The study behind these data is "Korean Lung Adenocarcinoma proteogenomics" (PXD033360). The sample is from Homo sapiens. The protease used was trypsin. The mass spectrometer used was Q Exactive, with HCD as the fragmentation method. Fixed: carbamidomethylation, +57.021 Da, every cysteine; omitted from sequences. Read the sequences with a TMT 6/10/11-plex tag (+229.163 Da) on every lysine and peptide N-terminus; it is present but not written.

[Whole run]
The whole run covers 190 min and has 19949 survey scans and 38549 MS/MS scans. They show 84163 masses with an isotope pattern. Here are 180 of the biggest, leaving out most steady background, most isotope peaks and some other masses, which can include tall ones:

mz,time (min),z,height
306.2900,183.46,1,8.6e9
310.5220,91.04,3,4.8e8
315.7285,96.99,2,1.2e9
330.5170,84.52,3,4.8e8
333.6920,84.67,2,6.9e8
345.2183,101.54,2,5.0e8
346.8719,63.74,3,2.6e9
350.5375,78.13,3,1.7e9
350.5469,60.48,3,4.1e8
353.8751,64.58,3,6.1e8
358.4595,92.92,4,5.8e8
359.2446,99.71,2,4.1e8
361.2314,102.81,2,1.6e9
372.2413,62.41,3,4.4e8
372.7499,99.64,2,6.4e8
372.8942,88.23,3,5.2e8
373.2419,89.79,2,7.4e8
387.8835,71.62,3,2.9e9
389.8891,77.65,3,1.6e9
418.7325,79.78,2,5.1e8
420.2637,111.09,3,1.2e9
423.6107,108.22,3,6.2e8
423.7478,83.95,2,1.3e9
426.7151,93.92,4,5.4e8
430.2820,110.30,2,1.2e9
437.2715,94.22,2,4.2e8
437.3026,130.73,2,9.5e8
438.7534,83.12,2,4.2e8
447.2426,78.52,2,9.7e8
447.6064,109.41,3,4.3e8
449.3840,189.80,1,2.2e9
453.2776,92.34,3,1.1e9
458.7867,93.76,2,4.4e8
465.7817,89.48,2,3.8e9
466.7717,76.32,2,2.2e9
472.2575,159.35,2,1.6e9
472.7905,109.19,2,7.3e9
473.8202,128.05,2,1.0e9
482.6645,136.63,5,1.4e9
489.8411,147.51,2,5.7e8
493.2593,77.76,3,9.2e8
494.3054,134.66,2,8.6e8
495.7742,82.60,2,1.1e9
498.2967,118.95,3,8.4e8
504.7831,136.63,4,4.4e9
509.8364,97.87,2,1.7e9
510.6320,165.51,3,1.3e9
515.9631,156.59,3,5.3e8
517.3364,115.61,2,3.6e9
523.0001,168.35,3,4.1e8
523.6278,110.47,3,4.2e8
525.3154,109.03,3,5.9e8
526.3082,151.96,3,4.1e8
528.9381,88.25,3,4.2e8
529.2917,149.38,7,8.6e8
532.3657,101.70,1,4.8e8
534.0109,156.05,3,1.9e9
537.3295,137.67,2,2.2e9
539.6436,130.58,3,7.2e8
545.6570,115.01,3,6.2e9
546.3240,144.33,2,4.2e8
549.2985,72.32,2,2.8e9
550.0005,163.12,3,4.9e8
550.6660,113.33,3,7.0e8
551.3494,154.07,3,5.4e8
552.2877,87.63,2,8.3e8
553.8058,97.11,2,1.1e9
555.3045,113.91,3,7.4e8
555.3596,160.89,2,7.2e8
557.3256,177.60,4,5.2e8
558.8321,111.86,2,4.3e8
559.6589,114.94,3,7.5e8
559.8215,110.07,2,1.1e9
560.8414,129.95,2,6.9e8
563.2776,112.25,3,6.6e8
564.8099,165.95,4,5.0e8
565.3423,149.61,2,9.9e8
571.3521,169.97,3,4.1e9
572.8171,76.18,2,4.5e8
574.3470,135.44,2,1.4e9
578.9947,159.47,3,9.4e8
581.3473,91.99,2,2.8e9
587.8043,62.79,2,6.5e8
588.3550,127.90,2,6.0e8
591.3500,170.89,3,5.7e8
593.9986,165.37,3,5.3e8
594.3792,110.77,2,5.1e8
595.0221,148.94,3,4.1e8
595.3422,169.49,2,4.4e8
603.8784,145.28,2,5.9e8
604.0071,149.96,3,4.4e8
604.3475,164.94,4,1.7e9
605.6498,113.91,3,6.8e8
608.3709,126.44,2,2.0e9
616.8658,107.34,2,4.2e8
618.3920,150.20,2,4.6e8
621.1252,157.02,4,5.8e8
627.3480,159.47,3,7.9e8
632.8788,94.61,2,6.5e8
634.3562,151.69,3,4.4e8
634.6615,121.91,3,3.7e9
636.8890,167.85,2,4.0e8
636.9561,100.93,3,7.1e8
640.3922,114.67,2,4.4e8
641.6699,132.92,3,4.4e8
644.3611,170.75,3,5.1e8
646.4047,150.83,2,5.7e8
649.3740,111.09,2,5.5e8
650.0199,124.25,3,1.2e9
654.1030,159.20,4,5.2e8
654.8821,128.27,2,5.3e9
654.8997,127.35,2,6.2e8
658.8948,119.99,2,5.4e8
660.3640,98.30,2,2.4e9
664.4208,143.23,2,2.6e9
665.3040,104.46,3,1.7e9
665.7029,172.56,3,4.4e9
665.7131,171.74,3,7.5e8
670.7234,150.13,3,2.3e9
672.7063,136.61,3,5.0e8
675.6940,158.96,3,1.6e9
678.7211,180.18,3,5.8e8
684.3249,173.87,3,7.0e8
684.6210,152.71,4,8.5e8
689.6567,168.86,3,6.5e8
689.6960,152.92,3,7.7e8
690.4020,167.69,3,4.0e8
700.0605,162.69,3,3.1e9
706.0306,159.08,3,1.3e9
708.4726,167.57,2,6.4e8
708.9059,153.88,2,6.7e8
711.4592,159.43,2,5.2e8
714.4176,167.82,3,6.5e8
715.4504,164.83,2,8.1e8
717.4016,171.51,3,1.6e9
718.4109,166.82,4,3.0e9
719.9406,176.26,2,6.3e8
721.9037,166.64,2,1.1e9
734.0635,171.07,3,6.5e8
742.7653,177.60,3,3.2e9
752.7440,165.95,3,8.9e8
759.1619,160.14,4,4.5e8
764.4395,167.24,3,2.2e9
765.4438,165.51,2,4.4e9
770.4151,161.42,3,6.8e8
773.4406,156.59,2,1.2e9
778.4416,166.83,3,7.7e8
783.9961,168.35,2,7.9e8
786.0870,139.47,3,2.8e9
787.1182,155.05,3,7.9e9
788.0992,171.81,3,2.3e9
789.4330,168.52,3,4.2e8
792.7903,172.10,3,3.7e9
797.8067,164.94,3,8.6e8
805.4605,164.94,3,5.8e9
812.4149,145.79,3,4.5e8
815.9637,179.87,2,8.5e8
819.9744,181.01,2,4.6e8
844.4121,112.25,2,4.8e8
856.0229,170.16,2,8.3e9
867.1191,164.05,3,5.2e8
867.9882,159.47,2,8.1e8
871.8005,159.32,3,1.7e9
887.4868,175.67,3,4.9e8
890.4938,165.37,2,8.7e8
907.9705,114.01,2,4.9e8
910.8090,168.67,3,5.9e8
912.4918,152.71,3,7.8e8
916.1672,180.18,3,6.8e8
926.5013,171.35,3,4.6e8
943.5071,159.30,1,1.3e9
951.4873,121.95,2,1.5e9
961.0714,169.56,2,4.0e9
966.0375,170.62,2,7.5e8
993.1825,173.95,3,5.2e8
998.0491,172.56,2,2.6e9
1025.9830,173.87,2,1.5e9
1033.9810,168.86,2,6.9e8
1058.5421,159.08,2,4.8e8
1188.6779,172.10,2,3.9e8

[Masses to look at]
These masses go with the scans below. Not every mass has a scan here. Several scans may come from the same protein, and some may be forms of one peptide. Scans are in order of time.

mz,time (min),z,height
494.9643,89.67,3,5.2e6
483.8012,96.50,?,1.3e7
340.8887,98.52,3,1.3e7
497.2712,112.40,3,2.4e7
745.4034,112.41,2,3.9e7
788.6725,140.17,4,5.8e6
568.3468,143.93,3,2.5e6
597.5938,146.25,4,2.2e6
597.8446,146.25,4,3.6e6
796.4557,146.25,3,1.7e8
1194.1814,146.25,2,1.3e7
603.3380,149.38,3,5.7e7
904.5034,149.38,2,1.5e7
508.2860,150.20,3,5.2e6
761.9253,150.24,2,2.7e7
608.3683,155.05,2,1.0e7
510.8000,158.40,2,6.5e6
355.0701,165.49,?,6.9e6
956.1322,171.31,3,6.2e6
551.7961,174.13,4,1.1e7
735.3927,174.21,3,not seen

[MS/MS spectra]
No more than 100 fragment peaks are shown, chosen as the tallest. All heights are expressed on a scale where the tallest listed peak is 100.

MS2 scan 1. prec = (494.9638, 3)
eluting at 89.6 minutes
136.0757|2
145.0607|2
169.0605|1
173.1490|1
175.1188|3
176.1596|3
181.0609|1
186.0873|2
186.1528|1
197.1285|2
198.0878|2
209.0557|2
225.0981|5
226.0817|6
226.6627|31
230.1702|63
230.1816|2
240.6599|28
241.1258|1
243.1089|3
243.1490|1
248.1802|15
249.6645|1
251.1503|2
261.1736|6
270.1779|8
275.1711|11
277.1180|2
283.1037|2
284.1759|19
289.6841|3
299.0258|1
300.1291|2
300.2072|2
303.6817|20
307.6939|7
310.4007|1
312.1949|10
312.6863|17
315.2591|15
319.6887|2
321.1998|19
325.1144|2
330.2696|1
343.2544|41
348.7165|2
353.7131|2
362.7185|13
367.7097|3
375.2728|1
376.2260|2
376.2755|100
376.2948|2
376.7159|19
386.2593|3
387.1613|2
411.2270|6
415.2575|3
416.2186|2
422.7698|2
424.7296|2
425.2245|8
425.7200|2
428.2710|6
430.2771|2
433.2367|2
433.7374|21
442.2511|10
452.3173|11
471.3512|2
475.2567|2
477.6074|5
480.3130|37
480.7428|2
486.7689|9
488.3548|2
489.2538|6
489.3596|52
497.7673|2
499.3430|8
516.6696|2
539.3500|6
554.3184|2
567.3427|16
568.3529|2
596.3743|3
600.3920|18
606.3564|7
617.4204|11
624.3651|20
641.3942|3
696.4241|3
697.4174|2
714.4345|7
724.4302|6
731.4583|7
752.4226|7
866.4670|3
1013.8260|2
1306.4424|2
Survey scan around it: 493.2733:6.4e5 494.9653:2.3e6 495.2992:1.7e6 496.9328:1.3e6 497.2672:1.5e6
Top hit: LHSGQNQLK 99%
Fragment assignments: y1 = 376.2755; tag ion = 230.1702; y2 = 489.3596; b1 = 343.2544; b2 = 480.3130; b2 2+ = 240.6599; b6 2+ = 433.7374; b4-H2O 2+ = 303.6817; b4 = 624.3651; b3 2+ = 284.1759; b5 2+ = 376.7159; y3-NH3 = 600.3920; b4 2+ = 312.6863; b3 = 567.3427; a1 = 315.2591; y3 = 617.4204; a2 = 452.3173; b3-H2O 2+ = 275.1711; b6-NH3 2+ = 425.2245; b4-H2O = 606.3564; b5 = 752.4226; y4 = 731.4583; y4-NH3 = 714.4345; b7-NH3 2+ = 489.2538; a5 = 724.4302; a3 = 539.3500; HS internal = 225.0981; b6 = 866.4670; QN internal = 243.1089; b5-H2O 2+ = 367.7097; a4 = 596.3743; SG internal = 145.0607; b6-H2O 2+ = 424.7296; b7 2+ = 497.7673; SGQN internal = 387.1613; GQ internal = 186.0873; y2-H2O = 471.3512; GQN internal = 300.1291

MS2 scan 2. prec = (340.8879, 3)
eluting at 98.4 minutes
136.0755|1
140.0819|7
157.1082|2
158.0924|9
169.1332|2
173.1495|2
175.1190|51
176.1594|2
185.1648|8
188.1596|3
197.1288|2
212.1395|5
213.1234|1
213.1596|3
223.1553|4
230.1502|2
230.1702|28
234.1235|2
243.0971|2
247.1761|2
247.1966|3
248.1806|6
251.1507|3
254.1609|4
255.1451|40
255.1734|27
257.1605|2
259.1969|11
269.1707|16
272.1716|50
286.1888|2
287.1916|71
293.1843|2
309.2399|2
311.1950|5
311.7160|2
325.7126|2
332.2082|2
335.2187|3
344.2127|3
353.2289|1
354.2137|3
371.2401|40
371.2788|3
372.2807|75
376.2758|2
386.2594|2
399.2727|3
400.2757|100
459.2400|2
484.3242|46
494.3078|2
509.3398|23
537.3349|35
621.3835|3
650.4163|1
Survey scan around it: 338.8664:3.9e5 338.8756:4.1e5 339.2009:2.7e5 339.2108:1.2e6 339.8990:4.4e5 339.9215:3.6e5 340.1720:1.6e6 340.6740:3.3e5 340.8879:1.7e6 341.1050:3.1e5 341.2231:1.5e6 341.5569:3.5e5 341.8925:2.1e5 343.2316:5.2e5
Top hit: GLHIVPR 99%
Fragment assignments: b2 = 400.2757; a2 = 372.2807; b1 = 287.1916; y1 = 175.1190; y2 = 272.1716; y4 = 484.3242; y2-NH3 = 255.1451; y3 = 371.2401; b3 = 537.3349; tag ion = 230.1702; a3 = 509.3398; b3 2+ = 269.1707; a1 = 259.1969; y1-NH3 = 158.0924; IV-CO internal = 185.1648; y5 2+ = 311.1950; LH-CO internal = 223.1553; y2-H2O = 254.1609; y3-NH3 = 354.2137; LH internal = 251.1507; y5 = 621.3835; IV internal = 213.1596; b4 2+ = 325.7126; y1-H2O = 157.1082; VP-CO internal = 169.1332; VP internal = 197.1288; y3-H2O = 353.2289; b4 = 650.4163

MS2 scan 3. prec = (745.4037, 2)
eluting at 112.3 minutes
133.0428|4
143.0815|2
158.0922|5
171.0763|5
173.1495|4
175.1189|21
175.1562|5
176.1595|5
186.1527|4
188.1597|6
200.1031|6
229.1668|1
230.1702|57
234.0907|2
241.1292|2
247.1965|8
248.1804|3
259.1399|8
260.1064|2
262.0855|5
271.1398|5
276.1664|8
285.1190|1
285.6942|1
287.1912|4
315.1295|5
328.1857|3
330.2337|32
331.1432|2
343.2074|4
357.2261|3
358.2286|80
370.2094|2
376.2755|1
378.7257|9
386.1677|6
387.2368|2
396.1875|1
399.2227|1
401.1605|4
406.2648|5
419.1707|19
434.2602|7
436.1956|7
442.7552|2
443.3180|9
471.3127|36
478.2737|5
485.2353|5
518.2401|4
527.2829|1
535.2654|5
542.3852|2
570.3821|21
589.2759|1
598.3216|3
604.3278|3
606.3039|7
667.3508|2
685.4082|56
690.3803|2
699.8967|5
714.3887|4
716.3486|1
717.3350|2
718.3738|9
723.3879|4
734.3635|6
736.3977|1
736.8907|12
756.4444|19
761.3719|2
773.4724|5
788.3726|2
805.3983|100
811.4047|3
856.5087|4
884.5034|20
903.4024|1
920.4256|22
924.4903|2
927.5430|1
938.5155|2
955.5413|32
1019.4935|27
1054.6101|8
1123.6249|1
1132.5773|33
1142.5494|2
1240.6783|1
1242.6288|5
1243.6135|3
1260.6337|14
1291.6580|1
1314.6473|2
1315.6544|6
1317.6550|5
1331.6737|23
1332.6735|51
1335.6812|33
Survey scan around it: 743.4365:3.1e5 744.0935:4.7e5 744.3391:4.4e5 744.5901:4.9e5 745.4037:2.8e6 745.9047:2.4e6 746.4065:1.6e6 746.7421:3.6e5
Top hit: QIVDAQAVCTR 99%
Fragment assignments: y7 = 805.3983; b1 = 358.2286; tag ion = 230.1702; b4 = 685.4082; b2 = 471.3127; y10 = 1132.5773; b7 = 955.5413; a1 = 330.2337; y9 = 1019.4935; y8 = 920.4256; y1 = 175.1189; b3 = 570.3821; b6 = 884.5034; b5 = 756.4444; y3-NH3 = 419.1707; precursor-NH3 2+ = 736.8907; a2 = 443.3180; b8 = 1054.6101; y2 = 276.1664; y2-NH3 = 259.1399; y5 = 606.3039; y3 = 436.1956; AQ internal = 200.1031; y6 = 734.3635; DAQA internal = 386.1677; y1-NH3 = 158.0922; y4 = 535.2654; AQA internal = 271.1398; DAQ internal = 315.1295; CT internal = 262.0855; imm C(cam) = 133.0428; y4-NH3 = 518.2401; a6 = 856.5087; IVD internal = 328.1857; y7-NH3 = 788.3726; a3 = 542.3852; AQAV internal = 370.2094; CT-CO internal = 234.0907; b7-NH3 = 938.5155; VC internal = 260.1064; y6-NH3 = 717.3350; AVC internal = 331.1432; IVDA internal = 399.2227; y8-NH3 = 903.4024; y5-NH3 = 589.2759; y6-H2O = 716.3486; precursor-H2O 2+ = 736.3977; a7 = 927.5430

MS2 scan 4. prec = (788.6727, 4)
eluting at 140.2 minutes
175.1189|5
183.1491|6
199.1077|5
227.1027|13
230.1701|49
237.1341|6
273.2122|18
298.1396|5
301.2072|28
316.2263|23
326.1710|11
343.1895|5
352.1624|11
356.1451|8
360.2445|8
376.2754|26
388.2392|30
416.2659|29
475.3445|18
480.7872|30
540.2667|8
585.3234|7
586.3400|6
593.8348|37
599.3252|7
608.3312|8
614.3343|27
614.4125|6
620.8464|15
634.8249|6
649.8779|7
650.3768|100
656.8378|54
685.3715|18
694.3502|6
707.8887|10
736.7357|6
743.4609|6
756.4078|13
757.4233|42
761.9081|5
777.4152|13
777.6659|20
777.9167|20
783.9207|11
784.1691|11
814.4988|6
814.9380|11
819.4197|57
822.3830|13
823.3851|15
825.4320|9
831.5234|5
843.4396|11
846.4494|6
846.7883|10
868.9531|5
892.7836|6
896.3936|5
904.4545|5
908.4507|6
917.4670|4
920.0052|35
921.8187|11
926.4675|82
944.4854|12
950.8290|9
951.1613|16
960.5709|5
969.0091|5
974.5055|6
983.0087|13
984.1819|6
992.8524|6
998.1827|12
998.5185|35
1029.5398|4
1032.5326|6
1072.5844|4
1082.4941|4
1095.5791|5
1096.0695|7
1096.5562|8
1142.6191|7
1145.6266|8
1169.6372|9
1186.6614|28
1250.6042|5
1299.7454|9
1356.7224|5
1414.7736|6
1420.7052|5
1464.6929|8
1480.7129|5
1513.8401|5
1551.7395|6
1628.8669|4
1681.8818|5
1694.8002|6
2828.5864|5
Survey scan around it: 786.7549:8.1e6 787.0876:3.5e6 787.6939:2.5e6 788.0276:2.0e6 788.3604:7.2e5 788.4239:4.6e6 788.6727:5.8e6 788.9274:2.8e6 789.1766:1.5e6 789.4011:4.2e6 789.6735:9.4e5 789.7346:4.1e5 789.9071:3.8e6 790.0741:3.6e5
Top hit: ASPEAASTPRDPIDVDLPEEAERVK picked at isotope +1 99%
Fragment assignments: y9 2+ = 650.3768; b16 2+ = 926.4675; b14 2+ = 819.4197; b11 2+ = 656.8378; tag ion = 230.1701; y11 2+ = 757.4233; y8 2+ = 593.8348; y14 2+ = 920.0052; b2 = 388.2392; y6 2+ = 480.7872; y5 2+ = 416.2659; y8 = 1186.6614; b1 = 301.2072; b4 = 614.3343; y1 = 376.2754; y3 2+ = 316.2263; b5 = 685.3715; a1 = 273.2122; y2 = 475.3445; y24 3+ M+1 = 951.1613; b17 2+ = 983.0087; PE internal = 227.1027; b6 = 756.4078; b8 = 944.4854; y23 3+ = 921.8187; y12 2+ = 814.9380; b7 = 843.4396; DPI internal = 326.1710; precursor-NH3 4+ = 784.1691; precursor-H2O 4+ = 783.9207; y21 3+ M+1 = 846.7883; y10 2+ = 707.8887; b7-H2O = 825.4320; y8-NH3 = 1169.6372; y9 = 1299.7454; y24 3+ = 950.8290; a2 = 360.2445; PIDVD internal = 540.2667; PEE internal = 356.1451; b10 2+ = 599.3252; y8-NH3 2+ = 585.3234; y5-NH3 = 814.4988; y4-NH3 = 743.4609; PRDPID internal = 694.3502; y3-NH3 = 614.4125; b23 3+ = 892.7836; a4 = 586.3400; y10 = 1414.7736; y21 3+ = 846.4494; y6 = 960.5709; b13 2+ = 761.9081; y5 = 831.5234; y17-NH3 2+ = 1095.5791; y15-NH3 2+ = 969.0091; TP internal = 199.1077; y11 = 1513.8401; PEA internal = 298.1396; b15 2+ = 868.9531; y12 = 1628.8669; b16-H2O 2+ = 917.4670; y7-NH3 = 1072.5844

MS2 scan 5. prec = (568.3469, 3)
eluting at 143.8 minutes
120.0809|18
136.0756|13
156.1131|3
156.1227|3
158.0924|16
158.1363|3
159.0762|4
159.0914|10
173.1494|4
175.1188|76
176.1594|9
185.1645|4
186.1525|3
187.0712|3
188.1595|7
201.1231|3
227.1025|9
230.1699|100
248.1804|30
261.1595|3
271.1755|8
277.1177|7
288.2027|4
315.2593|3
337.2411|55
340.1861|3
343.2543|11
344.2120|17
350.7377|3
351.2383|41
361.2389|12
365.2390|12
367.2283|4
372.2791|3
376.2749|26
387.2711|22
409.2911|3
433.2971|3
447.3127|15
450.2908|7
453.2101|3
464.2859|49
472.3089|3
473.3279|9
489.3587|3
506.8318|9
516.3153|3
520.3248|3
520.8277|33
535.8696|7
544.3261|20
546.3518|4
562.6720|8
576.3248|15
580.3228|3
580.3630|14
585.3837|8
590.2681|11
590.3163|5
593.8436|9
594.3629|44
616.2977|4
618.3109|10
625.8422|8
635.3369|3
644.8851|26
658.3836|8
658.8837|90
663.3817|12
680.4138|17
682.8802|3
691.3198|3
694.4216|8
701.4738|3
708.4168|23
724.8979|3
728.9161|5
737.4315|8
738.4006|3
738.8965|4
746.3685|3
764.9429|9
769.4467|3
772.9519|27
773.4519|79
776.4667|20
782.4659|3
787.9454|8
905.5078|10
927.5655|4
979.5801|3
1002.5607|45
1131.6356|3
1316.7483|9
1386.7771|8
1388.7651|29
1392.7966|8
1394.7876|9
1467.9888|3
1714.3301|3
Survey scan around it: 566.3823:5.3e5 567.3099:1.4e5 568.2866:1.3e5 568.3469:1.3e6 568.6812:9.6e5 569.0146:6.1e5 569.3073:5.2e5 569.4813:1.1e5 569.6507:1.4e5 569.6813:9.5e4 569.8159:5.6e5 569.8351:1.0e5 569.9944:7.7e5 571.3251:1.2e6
Top hit: NKPEIFEVIR 99%
Fragment assignments: tag ion = 230.1699; b7 2+ = 658.8837; y1 = 175.1188; b4 2+ = 464.2859; y8 = 1002.5607; b6 2+ = 594.3629; b2 2+ = 351.2383; b5 2+ = 520.8277; b8 2+ = 708.4168; y3 = 387.2711; y6 = 776.4667; imm F = 120.0809; b1 = 344.2120; y9 2+ = 680.4138; y1-NH3 = 158.0924; y5 = 663.3817; y7 = 905.5078; PE internal = 227.1025; b7 = 1316.7483; y2-NH3 = 271.1755; precursor-NH3 3+ = 562.6720; FE internal = 277.1177; PEIFE internal = 616.2977; y2 = 288.2027; b4 = 927.5655; y4 = 516.3153; b2 = 701.4738; IF internal = 261.1595; PEI internal = 340.1861

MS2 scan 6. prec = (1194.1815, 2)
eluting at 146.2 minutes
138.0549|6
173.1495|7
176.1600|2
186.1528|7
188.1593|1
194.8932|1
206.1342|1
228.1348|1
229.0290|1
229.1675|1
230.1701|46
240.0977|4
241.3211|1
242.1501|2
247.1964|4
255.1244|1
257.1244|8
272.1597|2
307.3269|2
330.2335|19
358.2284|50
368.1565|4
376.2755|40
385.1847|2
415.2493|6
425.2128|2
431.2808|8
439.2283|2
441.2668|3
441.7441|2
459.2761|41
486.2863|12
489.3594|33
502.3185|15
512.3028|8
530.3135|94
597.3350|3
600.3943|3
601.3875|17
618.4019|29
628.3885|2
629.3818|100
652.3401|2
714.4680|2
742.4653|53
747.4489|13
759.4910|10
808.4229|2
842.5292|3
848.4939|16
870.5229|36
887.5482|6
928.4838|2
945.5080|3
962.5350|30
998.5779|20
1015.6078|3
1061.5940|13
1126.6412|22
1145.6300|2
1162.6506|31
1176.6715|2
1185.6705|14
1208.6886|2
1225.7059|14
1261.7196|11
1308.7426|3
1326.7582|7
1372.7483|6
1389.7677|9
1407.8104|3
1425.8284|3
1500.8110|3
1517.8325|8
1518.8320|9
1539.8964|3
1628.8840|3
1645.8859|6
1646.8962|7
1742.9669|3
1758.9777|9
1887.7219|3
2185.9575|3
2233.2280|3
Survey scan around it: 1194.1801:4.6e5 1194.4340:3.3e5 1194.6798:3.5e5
Top hit: QTAVLQQQVTVNTEELK 99%
Fragment assignments: b4 = 629.3818; b3 = 530.3135; b5 = 742.4653; b1 = 358.2284; tag ion = 230.1701; b2 = 459.2761; y1 = 376.2755; b6 = 870.5229; y2 = 489.3594; y8 = 1162.6506; y6 = 962.5350; y3 = 618.4019; b8 = 1126.6412; b7 = 998.5779; a1 = 330.2335; a4 = 601.3875; y5 = 848.4939; a3 = 502.3185; b9 = 1225.7059; precursor-NH3 2+ = 1185.6705; y7 = 1061.5940; y4 = 747.4489; y9 = 1261.7196; y11 M+1 = 1518.8320; y10 = 1389.7677; y13 = 1758.9777; a2 = 431.2808; y11 = 1517.8325; b3-H2O = 512.3028; QQ internal = 257.1244; y12 M+1 = 1646.8962; b10 = 1326.7582; y12 = 1645.8859; y10-NH3 = 1372.7483; b10-H2O = 1308.7426; y6-NH3 = 945.5080; b11 = 1425.8284; y11-NH3 = 1500.8110; y3-H2O = 600.3943; b11-H2O = 1407.8104; a6 = 842.5292; b2-H2O = 441.2668; y8-NH3 = 1145.6300; a5 = 714.4680; b9-NH3 = 1208.6886; TAV internal = 272.1597; LQ internal = 242.1501; QQQ internal = 385.1847; QV internal = 228.1348

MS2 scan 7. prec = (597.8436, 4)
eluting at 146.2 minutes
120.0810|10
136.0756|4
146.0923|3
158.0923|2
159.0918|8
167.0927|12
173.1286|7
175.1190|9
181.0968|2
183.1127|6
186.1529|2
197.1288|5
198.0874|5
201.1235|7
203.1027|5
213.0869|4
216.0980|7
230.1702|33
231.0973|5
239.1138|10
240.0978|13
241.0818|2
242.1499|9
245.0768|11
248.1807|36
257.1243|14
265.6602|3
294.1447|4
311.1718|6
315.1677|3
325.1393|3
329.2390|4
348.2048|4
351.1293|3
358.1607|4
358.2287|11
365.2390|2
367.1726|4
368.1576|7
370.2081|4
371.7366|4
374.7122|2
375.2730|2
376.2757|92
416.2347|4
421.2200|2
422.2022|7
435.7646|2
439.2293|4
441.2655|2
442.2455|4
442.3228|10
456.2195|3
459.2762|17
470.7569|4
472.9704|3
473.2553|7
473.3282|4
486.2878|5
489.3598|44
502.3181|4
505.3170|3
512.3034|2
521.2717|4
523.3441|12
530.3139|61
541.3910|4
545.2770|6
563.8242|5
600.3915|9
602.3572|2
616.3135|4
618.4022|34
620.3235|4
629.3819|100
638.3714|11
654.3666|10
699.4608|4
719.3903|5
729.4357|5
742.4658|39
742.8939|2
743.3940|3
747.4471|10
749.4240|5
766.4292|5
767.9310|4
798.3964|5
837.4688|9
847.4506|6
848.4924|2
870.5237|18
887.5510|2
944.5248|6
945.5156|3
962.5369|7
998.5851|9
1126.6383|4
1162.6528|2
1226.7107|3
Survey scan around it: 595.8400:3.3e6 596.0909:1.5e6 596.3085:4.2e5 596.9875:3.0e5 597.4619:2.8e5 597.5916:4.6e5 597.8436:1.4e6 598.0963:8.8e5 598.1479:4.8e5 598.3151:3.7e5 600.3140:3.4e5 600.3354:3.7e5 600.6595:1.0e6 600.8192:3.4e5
Top hit: QTAVLQQQVTVNTEELK picked at isotope +1 99%
Fragment assignments: b4 = 629.3819; y1 = 376.2757; b3 = 530.3139; y2 = 489.3598; b5 = 742.4658; y3 = 618.4022; tag ion = 230.1702; b6 = 870.5237; b2 = 459.2762; QQ internal = 257.1243; b1 = 358.2287; y4 = 747.4471; y3-H2O = 600.3915; LQ internal = 242.1499; b7 = 998.5851; NT internal = 216.0980; VT internal = 201.1235; VT-CO internal = 173.1286; y6-NH3 2+ = 473.2553; y6 = 962.5369; VT-H2O internal = 183.1127; y6-H2O = 944.5248; TE internal = 231.0973; y4-H2O = 729.4357; TE-CO internal = 203.1027; NT-H2O internal = 198.0874; y5-NH3 2+ = 416.2347; b2-NH3 = 442.2455; a3 = 502.3181; TE-H2O internal = 213.0869; LQQ internal = 370.2081; b8 = 1126.6383; y6-NH3 = 945.5156; TVN internal = 315.1677; b3-H2O = 512.3034; b2-H2O = 441.2655; y5 = 848.4924; y8 = 1162.6528

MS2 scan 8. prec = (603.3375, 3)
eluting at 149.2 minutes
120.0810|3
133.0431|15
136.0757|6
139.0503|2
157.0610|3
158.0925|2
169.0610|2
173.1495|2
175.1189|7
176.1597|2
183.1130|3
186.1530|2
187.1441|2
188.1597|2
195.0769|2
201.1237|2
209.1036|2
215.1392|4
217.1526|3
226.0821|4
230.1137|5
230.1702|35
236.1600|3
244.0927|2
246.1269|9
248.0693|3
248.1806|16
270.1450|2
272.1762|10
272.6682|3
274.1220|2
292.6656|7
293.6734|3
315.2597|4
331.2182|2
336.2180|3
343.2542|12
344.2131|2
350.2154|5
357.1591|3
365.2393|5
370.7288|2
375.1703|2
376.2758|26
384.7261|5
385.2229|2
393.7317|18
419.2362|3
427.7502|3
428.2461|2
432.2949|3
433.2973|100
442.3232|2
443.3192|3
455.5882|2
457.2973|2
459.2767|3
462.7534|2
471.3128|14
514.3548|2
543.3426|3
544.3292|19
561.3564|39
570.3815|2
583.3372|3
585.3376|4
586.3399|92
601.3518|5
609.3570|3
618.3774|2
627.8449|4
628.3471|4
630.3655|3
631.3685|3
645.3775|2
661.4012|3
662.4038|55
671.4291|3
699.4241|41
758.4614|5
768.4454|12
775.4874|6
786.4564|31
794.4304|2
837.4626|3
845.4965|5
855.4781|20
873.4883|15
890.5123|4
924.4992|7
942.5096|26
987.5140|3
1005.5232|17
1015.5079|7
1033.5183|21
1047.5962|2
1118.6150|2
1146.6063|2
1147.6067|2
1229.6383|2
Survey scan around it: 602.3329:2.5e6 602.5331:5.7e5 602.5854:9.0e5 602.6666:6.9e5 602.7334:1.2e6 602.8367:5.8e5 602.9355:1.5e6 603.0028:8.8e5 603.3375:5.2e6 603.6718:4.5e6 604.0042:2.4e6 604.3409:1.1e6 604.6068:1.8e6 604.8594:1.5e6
Top hit: LQDLSSCITQGK 99%
Fragment assignments: y2 = 433.2973; b3 = 586.3399; y4 = 662.4038; b4 = 699.4241; y3 = 561.3564; tag ion = 230.1702; b5 = 786.4564; y1 = 376.2758; b7 = 1033.5183; b6-H2O = 855.4781; y3-NH3 = 544.3292; y7-NH3 = 1005.5232; imm C(cam) = 133.0431; b6 = 873.4883; b2 = 471.3128; b5-H2O = 768.4454; b1 = 343.2542; CI-CO internal = 246.1269; b7-H2O = 1015.5079; y5 = 775.4874; y5-NH3 = 758.4614; TQ internal = 230.1137; a6 = 845.4965; IT internal = 215.1392; a1 = 315.2597; y2 2+ = 217.1526; a4 = 671.4291; SC internal = 248.0693; a2 = 443.3192; y3-H2O = 543.3426; y3-NH3 2+ = 272.6682; CIT-H2O internal = 357.1591; LS-H2O internal = 183.1130; CIT internal = 375.1703; CI internal = 274.1220; LS internal = 201.1237; a8 = 1118.6150; b8 M+1 = 1147.6067; QD internal = 244.0927; b8 = 1146.6063; y4-NH3 = 645.3775; IT-CO internal = 187.1441; b9-H2O = 1229.6383

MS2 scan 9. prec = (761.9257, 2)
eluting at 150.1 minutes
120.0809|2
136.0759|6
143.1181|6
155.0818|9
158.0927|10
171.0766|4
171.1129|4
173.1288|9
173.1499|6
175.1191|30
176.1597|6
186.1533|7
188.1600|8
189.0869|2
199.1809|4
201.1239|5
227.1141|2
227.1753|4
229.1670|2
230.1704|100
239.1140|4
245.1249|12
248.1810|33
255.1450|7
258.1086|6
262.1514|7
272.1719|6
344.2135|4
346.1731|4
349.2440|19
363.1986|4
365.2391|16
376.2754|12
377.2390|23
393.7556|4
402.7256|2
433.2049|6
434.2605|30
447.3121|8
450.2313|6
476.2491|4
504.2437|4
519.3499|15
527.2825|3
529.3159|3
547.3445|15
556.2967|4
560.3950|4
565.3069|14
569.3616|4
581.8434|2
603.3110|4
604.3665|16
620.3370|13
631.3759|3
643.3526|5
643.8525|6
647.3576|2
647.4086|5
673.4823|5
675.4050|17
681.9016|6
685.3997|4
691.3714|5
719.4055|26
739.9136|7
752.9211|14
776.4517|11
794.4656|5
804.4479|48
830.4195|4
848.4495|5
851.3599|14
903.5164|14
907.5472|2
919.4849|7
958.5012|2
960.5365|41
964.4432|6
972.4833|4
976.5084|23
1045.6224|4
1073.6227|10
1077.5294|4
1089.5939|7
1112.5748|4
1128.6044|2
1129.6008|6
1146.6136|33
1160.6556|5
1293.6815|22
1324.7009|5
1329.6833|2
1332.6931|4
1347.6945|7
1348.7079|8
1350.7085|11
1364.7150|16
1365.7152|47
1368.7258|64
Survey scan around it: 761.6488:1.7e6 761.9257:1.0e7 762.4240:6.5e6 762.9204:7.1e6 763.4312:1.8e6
Top hit: FGLGAEVGISTSR 99%
Fragment assignments: tag ion = 230.1704; b6 = 804.4479; b8 = 960.5365; y12 = 1146.6136; b2 = 434.2605; y1 = 175.1191; y7 = 719.4055; b1 = 377.2390; y10 = 976.5084; a1 = 349.2440; b5 = 675.4050; b4 = 604.3665; b3 = 547.3445; a3 = 519.3499; precursor-H2O 2+ = 752.9211; b7 = 903.5164; y6 = 620.3370; y2-NH3 = 245.1249; a6 = 776.4517; y1-NH3 = 158.0927; b9 = 1073.6227; IS-CO internal = 173.1288; y11 = 1089.5939; y2 = 262.1514; y9 = 919.4849; y4-NH3 = 433.2049; y4 = 450.2313; GAE internal = 258.1086; GL-CO internal = 143.1181; b10 = 1160.6556; y8 = 848.4495; IS internal = 201.1239; a5 = 647.4086; y3 = 363.1986; y6-NH3 = 603.3110; GL internal = 171.1129; a9 = 1045.6224; ST-H2O internal = 171.0766; y3-NH3 = 346.1731; ST internal = 189.0869; y12-H2O = 1128.6044; imm F = 120.0809; y10-H2O = 958.5012
Likely co-fragmented peptide: NCMTDLLAK, charge 2, m/z 762.42; its peaks: y1 = 376.2754; y2 = 447.3121; b2 = 504.2437; y3 = 560.3950; y4 = 673.4823; b5 = 851.3599; b6 = 964.4432; b7 = 1077.5294

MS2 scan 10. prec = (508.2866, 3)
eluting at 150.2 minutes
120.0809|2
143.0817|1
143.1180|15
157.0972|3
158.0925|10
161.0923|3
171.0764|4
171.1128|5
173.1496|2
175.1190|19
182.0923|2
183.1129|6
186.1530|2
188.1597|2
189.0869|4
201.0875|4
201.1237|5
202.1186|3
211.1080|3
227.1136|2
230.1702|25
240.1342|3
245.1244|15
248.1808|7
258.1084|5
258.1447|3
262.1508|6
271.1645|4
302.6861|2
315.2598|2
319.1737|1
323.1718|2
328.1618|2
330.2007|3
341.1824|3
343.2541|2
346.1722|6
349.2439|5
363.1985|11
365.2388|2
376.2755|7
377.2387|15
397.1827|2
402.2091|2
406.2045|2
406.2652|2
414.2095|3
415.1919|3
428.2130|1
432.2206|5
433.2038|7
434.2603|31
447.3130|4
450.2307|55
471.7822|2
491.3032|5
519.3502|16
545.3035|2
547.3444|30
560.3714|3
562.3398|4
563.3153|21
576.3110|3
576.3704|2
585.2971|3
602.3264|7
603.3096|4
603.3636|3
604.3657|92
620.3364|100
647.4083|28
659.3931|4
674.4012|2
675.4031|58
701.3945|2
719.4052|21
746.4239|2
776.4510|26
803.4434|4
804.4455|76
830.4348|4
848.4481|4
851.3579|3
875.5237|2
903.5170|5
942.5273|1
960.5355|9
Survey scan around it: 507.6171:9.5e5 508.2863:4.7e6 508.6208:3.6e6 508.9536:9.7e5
Same neutral mass as scan 9, at another charge and at about the same time. Shared peaks include scan 9's b8, y1, y2, y3, y4, y6, y7 and y8.
Top hit: FGLGAEVGISTSR 99%
Fragment assignments: y6 = 620.3364; b4 = 604.3657; b6 = 804.4455; b5 = 675.4031; y4 = 450.2307; b2 = 434.2603; b3 = 547.3444; a5 = 647.4083; a6 = 776.4510; tag ion = 230.1702; y5 = 563.3153; y7 = 719.4052; y1 = 175.1190; a3 = 519.3502; y2-NH3 = 245.1244; GL-CO internal = 143.1180; b1 = 377.2387; y3 = 363.1985; y1-NH3 = 158.0925; b8 = 960.5355; y6-H2O = 602.3264; y4-NH3 = 433.2038; y3-NH3 = 346.1722; y2 = 262.1508; IS-H2O internal = 183.1129; GL internal = 171.1128; GAE internal = 258.1084; IS internal = 201.1237; a1 = 349.2439; b7 = 903.5170; y4-H2O = 432.2206; y6-NH3 = 603.3096; ST internal = 189.0869; y8 = 848.4481; ST-H2O internal = 171.0764; AE internal = 201.0875; y8-H2O = 830.4348; GIS internal = 258.1447; GIS-H2O internal = 240.1342; VG internal = 157.0972; ST-CO internal = 161.0923; y11 2+ = 545.3035; a4 = 576.3704; imm F = 120.0809; y7-H2O = 701.3945; a2 = 406.2652; a7 = 875.5237; b8-H2O = 942.5273

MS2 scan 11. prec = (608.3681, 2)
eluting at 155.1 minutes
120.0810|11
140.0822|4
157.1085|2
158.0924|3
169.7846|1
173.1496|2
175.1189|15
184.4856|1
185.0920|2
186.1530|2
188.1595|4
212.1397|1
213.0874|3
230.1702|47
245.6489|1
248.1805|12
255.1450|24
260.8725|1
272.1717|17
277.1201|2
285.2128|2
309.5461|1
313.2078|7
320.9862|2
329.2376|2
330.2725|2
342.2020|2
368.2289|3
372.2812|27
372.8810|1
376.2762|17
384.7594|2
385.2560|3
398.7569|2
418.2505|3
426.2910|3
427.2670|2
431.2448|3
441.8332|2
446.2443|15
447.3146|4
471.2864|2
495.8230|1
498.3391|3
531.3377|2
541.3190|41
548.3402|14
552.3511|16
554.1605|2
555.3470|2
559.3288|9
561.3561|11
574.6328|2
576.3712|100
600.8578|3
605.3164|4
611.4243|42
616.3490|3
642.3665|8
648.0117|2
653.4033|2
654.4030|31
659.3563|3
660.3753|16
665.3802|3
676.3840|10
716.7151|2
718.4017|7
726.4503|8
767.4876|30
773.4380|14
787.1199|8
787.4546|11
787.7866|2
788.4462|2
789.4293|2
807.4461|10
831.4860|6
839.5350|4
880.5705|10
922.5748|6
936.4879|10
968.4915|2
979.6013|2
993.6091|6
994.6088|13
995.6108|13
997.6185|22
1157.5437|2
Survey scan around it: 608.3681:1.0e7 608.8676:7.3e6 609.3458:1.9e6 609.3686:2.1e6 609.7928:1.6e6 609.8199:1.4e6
Top hit: M[+15.9949]IDLIIPR 99%
Fragment assignments: precursor-CH4SO 2+ = 576.3712; tag ion = 230.1702; y5 = 611.4243; b3-CH4SO = 541.3190; b4-CH4SO = 654.4030; b5-CH4SO = 767.4876; y2-NH3 = 255.1450; y2 = 272.1717; y1 = 175.1189; b6-CH4SO = 880.5705; y6 = 726.4503; b4 = 718.4017; b5 = 831.4860; y7 = 839.5350; b3 = 605.3164; y4 = 498.3391; y1-NH3 = 158.0924; b2-CH4SO = 426.2910; y3-NH3 = 368.2289; y3 = 385.2560; y1-H2O = 157.1085

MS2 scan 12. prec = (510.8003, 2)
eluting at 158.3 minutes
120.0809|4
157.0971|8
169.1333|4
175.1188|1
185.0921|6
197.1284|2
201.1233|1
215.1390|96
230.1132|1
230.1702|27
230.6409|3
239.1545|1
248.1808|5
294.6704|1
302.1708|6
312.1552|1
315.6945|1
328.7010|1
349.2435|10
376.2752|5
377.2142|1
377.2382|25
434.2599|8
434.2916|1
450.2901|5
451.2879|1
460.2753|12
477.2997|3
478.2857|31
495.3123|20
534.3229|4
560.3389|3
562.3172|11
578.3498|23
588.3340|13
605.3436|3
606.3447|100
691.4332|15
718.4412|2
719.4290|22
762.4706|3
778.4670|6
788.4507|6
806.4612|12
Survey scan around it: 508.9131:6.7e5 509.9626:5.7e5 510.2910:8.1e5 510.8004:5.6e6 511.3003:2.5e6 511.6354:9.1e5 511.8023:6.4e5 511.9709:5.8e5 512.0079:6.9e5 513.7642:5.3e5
Top hit: FTQISPV 95%
Fragment assignments: b3 = 606.3447; y2 = 215.1390; b2 = 478.2857; tag ion = 230.1702; b1 = 377.2382; a3 = 578.3498; b4 = 719.4290; a4 = 691.4332; b3-H2O = 588.3340; b2-H2O = 460.2753; b5 = 806.4612; a1 = 349.2435; SP-CO internal = 157.0971; a5 = 778.4670; SP internal = 185.0921; b5-H2O = 788.4507; y3 = 302.1708; a2 = 450.2901; imm F = 120.0809; y2-H2O = 197.1284; TQ internal = 230.1132; IS internal = 201.1233

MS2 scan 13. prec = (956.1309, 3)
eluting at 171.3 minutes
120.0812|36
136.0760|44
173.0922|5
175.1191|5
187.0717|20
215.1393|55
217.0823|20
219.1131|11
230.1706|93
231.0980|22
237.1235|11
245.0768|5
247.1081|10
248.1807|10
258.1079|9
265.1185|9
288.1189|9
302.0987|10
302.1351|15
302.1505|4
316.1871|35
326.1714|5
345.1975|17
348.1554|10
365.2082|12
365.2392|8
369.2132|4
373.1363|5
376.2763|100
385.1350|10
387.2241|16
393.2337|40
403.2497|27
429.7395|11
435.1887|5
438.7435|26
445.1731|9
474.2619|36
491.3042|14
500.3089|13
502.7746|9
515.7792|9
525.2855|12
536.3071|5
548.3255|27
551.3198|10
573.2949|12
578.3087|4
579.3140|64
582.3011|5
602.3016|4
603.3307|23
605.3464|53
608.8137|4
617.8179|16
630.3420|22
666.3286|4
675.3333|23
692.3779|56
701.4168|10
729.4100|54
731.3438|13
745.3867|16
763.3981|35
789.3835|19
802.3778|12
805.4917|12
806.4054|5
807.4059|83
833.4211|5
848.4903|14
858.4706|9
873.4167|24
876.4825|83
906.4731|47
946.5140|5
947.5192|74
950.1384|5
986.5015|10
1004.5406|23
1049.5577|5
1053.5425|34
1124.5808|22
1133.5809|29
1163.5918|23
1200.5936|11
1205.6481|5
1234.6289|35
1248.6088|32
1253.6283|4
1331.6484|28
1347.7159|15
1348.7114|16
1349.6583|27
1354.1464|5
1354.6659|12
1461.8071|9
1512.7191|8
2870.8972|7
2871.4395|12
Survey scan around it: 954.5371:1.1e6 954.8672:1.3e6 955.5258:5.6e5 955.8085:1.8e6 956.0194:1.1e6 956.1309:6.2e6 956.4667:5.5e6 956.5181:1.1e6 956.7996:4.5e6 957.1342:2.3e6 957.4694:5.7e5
Top hit: YWPSLAGEDTYTEAFVDSGGDK 99%
Fragment assignments: y1 = 376.2763; tag ion = 230.1706; y6 = 807.4059; b5 = 876.4825; b6 = 947.5192; b2 = 579.3140; y5 = 692.3779; y4 = 605.3464; y7 = 906.4731; imm Y = 136.0760; b1 = 393.2337; imm F = 120.0812; b4 = 763.3981; y8 = 1053.5425; b9 = 1248.6088; b8 = 1133.5809; b10-H2O = 1331.6484; b10 = 1349.6583; y3 = 548.3255; b7 = 1004.5406; TE internal = 231.0980; y9 = 1124.5808; DT internal = 217.0823; GE internal = 187.0717; b4-H2O = 745.3867; TEA internal = 302.1351; y2 = 491.3042; a5 = 848.4903; y11 = 1354.6659; AF internal = 219.1131; TY-CO internal = 237.1235; EAF internal = 348.1554; TY-H2O internal = 247.1081; a2 = 551.3198; GED internal = 302.0987; TY internal = 265.1185; b5-H2O = 858.4706; AGE internal = 258.1079; a1 = 365.2392; b11 = 1512.7191; ED internal = 245.0768; precursor-H2O 3+ = 950.1384; AGED internal = 373.1363; PSLA internal = 369.2132; y10 = 1253.6283

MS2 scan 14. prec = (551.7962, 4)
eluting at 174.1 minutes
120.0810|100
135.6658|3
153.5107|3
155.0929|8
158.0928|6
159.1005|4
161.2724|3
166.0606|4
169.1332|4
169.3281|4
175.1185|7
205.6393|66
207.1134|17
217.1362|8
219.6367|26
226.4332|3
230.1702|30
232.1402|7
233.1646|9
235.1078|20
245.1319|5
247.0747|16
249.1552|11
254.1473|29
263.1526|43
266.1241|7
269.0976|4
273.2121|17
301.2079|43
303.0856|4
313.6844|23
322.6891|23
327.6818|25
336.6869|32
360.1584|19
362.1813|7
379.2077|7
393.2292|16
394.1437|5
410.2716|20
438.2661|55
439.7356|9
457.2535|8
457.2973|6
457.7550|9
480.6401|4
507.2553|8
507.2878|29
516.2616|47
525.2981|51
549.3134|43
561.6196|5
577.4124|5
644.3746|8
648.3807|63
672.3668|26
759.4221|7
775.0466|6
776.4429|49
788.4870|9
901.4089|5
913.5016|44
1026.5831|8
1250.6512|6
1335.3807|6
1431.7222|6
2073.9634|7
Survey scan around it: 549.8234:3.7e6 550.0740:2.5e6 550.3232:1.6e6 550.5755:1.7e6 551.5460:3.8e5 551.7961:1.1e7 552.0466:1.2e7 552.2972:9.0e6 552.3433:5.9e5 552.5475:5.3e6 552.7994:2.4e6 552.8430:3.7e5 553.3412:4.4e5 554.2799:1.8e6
Top hit: AHSFLMDFIHQVGLFGR 99%
Fragment assignments: imm F = 120.0810; y6 = 648.3807; b2 = 438.2661; b3 = 525.2981; y7 = 776.4429; b7 2+ = 516.2616; y8 = 913.5016; b1 = 301.2079; y5 = 549.3134; b3 2+ = 263.1526; b4 2+ = 336.6869; tag ion = 230.1702; b3-H2O = 507.2878; b3-H2O 2+ = 254.1473; b2 2+ = 219.6367; b4 = 672.3668; b4-H2O 2+ = 327.6818; SF internal = 235.1078; a2 = 410.2716; LMD internal = 360.1584; SF-CO internal = 207.1134; a1 = 273.2121; MD internal = 247.0747; b5 2+ = 393.2292; b7-H2O 2+ = 507.2553; y9 = 1026.5831; LM-CO internal = 217.1362; a4 = 644.3746; y8 2+ = 457.2535; y3 = 379.2077; HQ internal = 266.1241; y3-NH3 = 362.1813; y7-NH3 = 759.4221; y2 = 232.1402; y1 = 175.1185; y1-NH3 = 158.0928; MDF internal = 394.1437; LM internal = 245.1319

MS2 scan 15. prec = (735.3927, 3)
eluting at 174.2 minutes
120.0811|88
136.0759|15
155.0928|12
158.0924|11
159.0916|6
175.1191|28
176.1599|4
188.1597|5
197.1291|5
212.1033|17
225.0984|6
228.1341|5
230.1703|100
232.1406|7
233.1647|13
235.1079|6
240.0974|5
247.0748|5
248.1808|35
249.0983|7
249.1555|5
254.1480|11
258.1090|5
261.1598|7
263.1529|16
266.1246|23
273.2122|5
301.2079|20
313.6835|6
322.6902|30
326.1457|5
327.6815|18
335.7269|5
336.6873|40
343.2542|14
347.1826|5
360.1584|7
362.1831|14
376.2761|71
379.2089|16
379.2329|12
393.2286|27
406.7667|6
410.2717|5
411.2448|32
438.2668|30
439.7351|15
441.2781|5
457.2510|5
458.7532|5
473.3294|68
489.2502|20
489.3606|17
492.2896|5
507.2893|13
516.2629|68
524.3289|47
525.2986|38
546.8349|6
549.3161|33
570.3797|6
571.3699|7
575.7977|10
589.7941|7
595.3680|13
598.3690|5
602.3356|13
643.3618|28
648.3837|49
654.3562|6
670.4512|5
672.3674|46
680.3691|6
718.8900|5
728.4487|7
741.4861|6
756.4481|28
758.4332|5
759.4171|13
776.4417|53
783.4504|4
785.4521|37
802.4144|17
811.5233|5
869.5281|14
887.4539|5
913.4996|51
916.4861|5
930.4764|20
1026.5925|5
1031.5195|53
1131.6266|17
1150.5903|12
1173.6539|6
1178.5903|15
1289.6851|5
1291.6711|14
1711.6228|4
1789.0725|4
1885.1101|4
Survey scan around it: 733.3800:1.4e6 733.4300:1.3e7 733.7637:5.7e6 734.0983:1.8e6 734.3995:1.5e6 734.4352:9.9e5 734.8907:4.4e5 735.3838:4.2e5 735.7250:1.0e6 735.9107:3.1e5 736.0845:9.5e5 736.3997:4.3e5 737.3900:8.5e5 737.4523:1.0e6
The same neutral mass as scan 14, at another charge and at about the same time. Recurring here: scan 14's y2, y3, y5, y6, y7, y8, y8 2+ and y9.
Top hit: AHSFLMDFIHQVGLFGR 99%
Fragment assignments: tag ion = 230.1703; imm F = 120.0811; b7 2+ = 516.2629; y7 = 776.4417; b7 = 1031.5195; y8 = 913.4996; y6 = 648.3837; b4 = 672.3674; b4 2+ = 336.6873; b3 = 525.2986; b5 = 785.4521; y5 = 549.3161; b2 = 438.2668; y1 = 175.1191; b5 2+ = 393.2286; HQ internal = 266.1246; b1 = 301.2079; b4-H2O 2+ = 327.6815; b3 2+ = 263.1529; y3 = 379.2089; b8 = 1178.5903; b9 = 1291.6711; y3-NH3 = 362.1831; b3-H2O = 507.2893; y7-NH3 = 759.4171; FL-CO internal = 233.1647; a8 = 1150.5903; y1-NH3 = 158.0924; b3-H2O 2+ = 254.1480; y2 = 232.1406; b8 2+ = 589.7941; LMD internal = 360.1584; FL internal = 261.1598; SF internal = 235.1079; HS internal = 225.0984; b4-H2O = 654.3562; y10 = 1173.6539; y9 = 1026.5925; QV internal = 228.1341; y8 2+ = 457.2510; a2 = 410.2717; MD internal = 247.0748; b6 2+ = 458.7532; a1 = 273.2122; y4 = 492.2896; b6 = 916.4861

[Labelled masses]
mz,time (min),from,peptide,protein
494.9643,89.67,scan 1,LHSGQNQLK,ALDH18A1
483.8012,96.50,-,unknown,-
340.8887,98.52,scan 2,GLHIVPR,CHID1
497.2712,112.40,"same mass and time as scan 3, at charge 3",QIVDAQAVCTR,PML
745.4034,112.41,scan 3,QIVDAQAVCTR,PML
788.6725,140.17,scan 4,ASPEAASTPRDPIDVDLPEEAERVK picked at isotope +1,PML
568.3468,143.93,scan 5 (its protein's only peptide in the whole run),NKPEIFEVIR,UNC13B (rests on one peptide)
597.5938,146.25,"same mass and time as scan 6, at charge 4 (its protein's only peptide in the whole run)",QTAVLQQQVTVNTEELK,KRT20 (or a close relative) (rests on one peptide)
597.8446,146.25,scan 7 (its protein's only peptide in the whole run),QTAVLQQQVTVNTEELK picked at isotope +1,KRT20 (or a close relative) (rests on one peptide)
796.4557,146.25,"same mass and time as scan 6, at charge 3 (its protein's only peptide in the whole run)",QTAVLQQQVTVNTEELK,KRT20 (or a close relative) (rests on one peptide)
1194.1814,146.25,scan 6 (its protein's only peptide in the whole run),QTAVLQQQVTVNTEELK,KRT20 (or a close relative) (rests on one peptide)
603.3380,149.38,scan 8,LQDLSSCITQGK,PML
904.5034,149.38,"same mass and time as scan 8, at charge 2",LQDLSSCITQGK,PML
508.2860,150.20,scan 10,FGLGAEVGISTSR,ALDH18A1
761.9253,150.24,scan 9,FGLGAEVGISTSR,ALDH18A1
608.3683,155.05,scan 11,M[+15.9949]IDLIIPR,ALDH18A1
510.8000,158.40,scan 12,FTQISPV,CHID1
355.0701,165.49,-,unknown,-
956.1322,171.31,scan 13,YWPSLAGEDTYTEAFVDSGGDK,NUP133
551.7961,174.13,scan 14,AHSFLMDFIHQVGLFGR,NUP133
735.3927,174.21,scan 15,AHSFLMDFIHQVGLFGR,NUP133

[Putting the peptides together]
- Scans 1, 9, 10 and 11: 3 peptides of Delta-1-pyrroline-5-carboxylate synthase (ALDH18A1, P54886). These scans cover residues 141-149, 551-558 and 733-745 of its 795 residues.
- Scans 2 and 12: 2 peptides of Chitinase domain-containing protein 1 (CHID1, Q9BWS9). These scans cover residues 103-109 and 143-149 of its 393 residues.
- Scans 3, 4 and 8: 3 peptides of Protein PML (PML, P29590). These scans cover residues 121-131, 383-394 and 402-426 of its 882 residues.
- Scans 13, 14 and 15: 2 peptides of Nuclear pore complex protein Nup133 (NUP133, Q8WUM0). These scans cover residues 186-207 and 607-623 of its 1156 residues.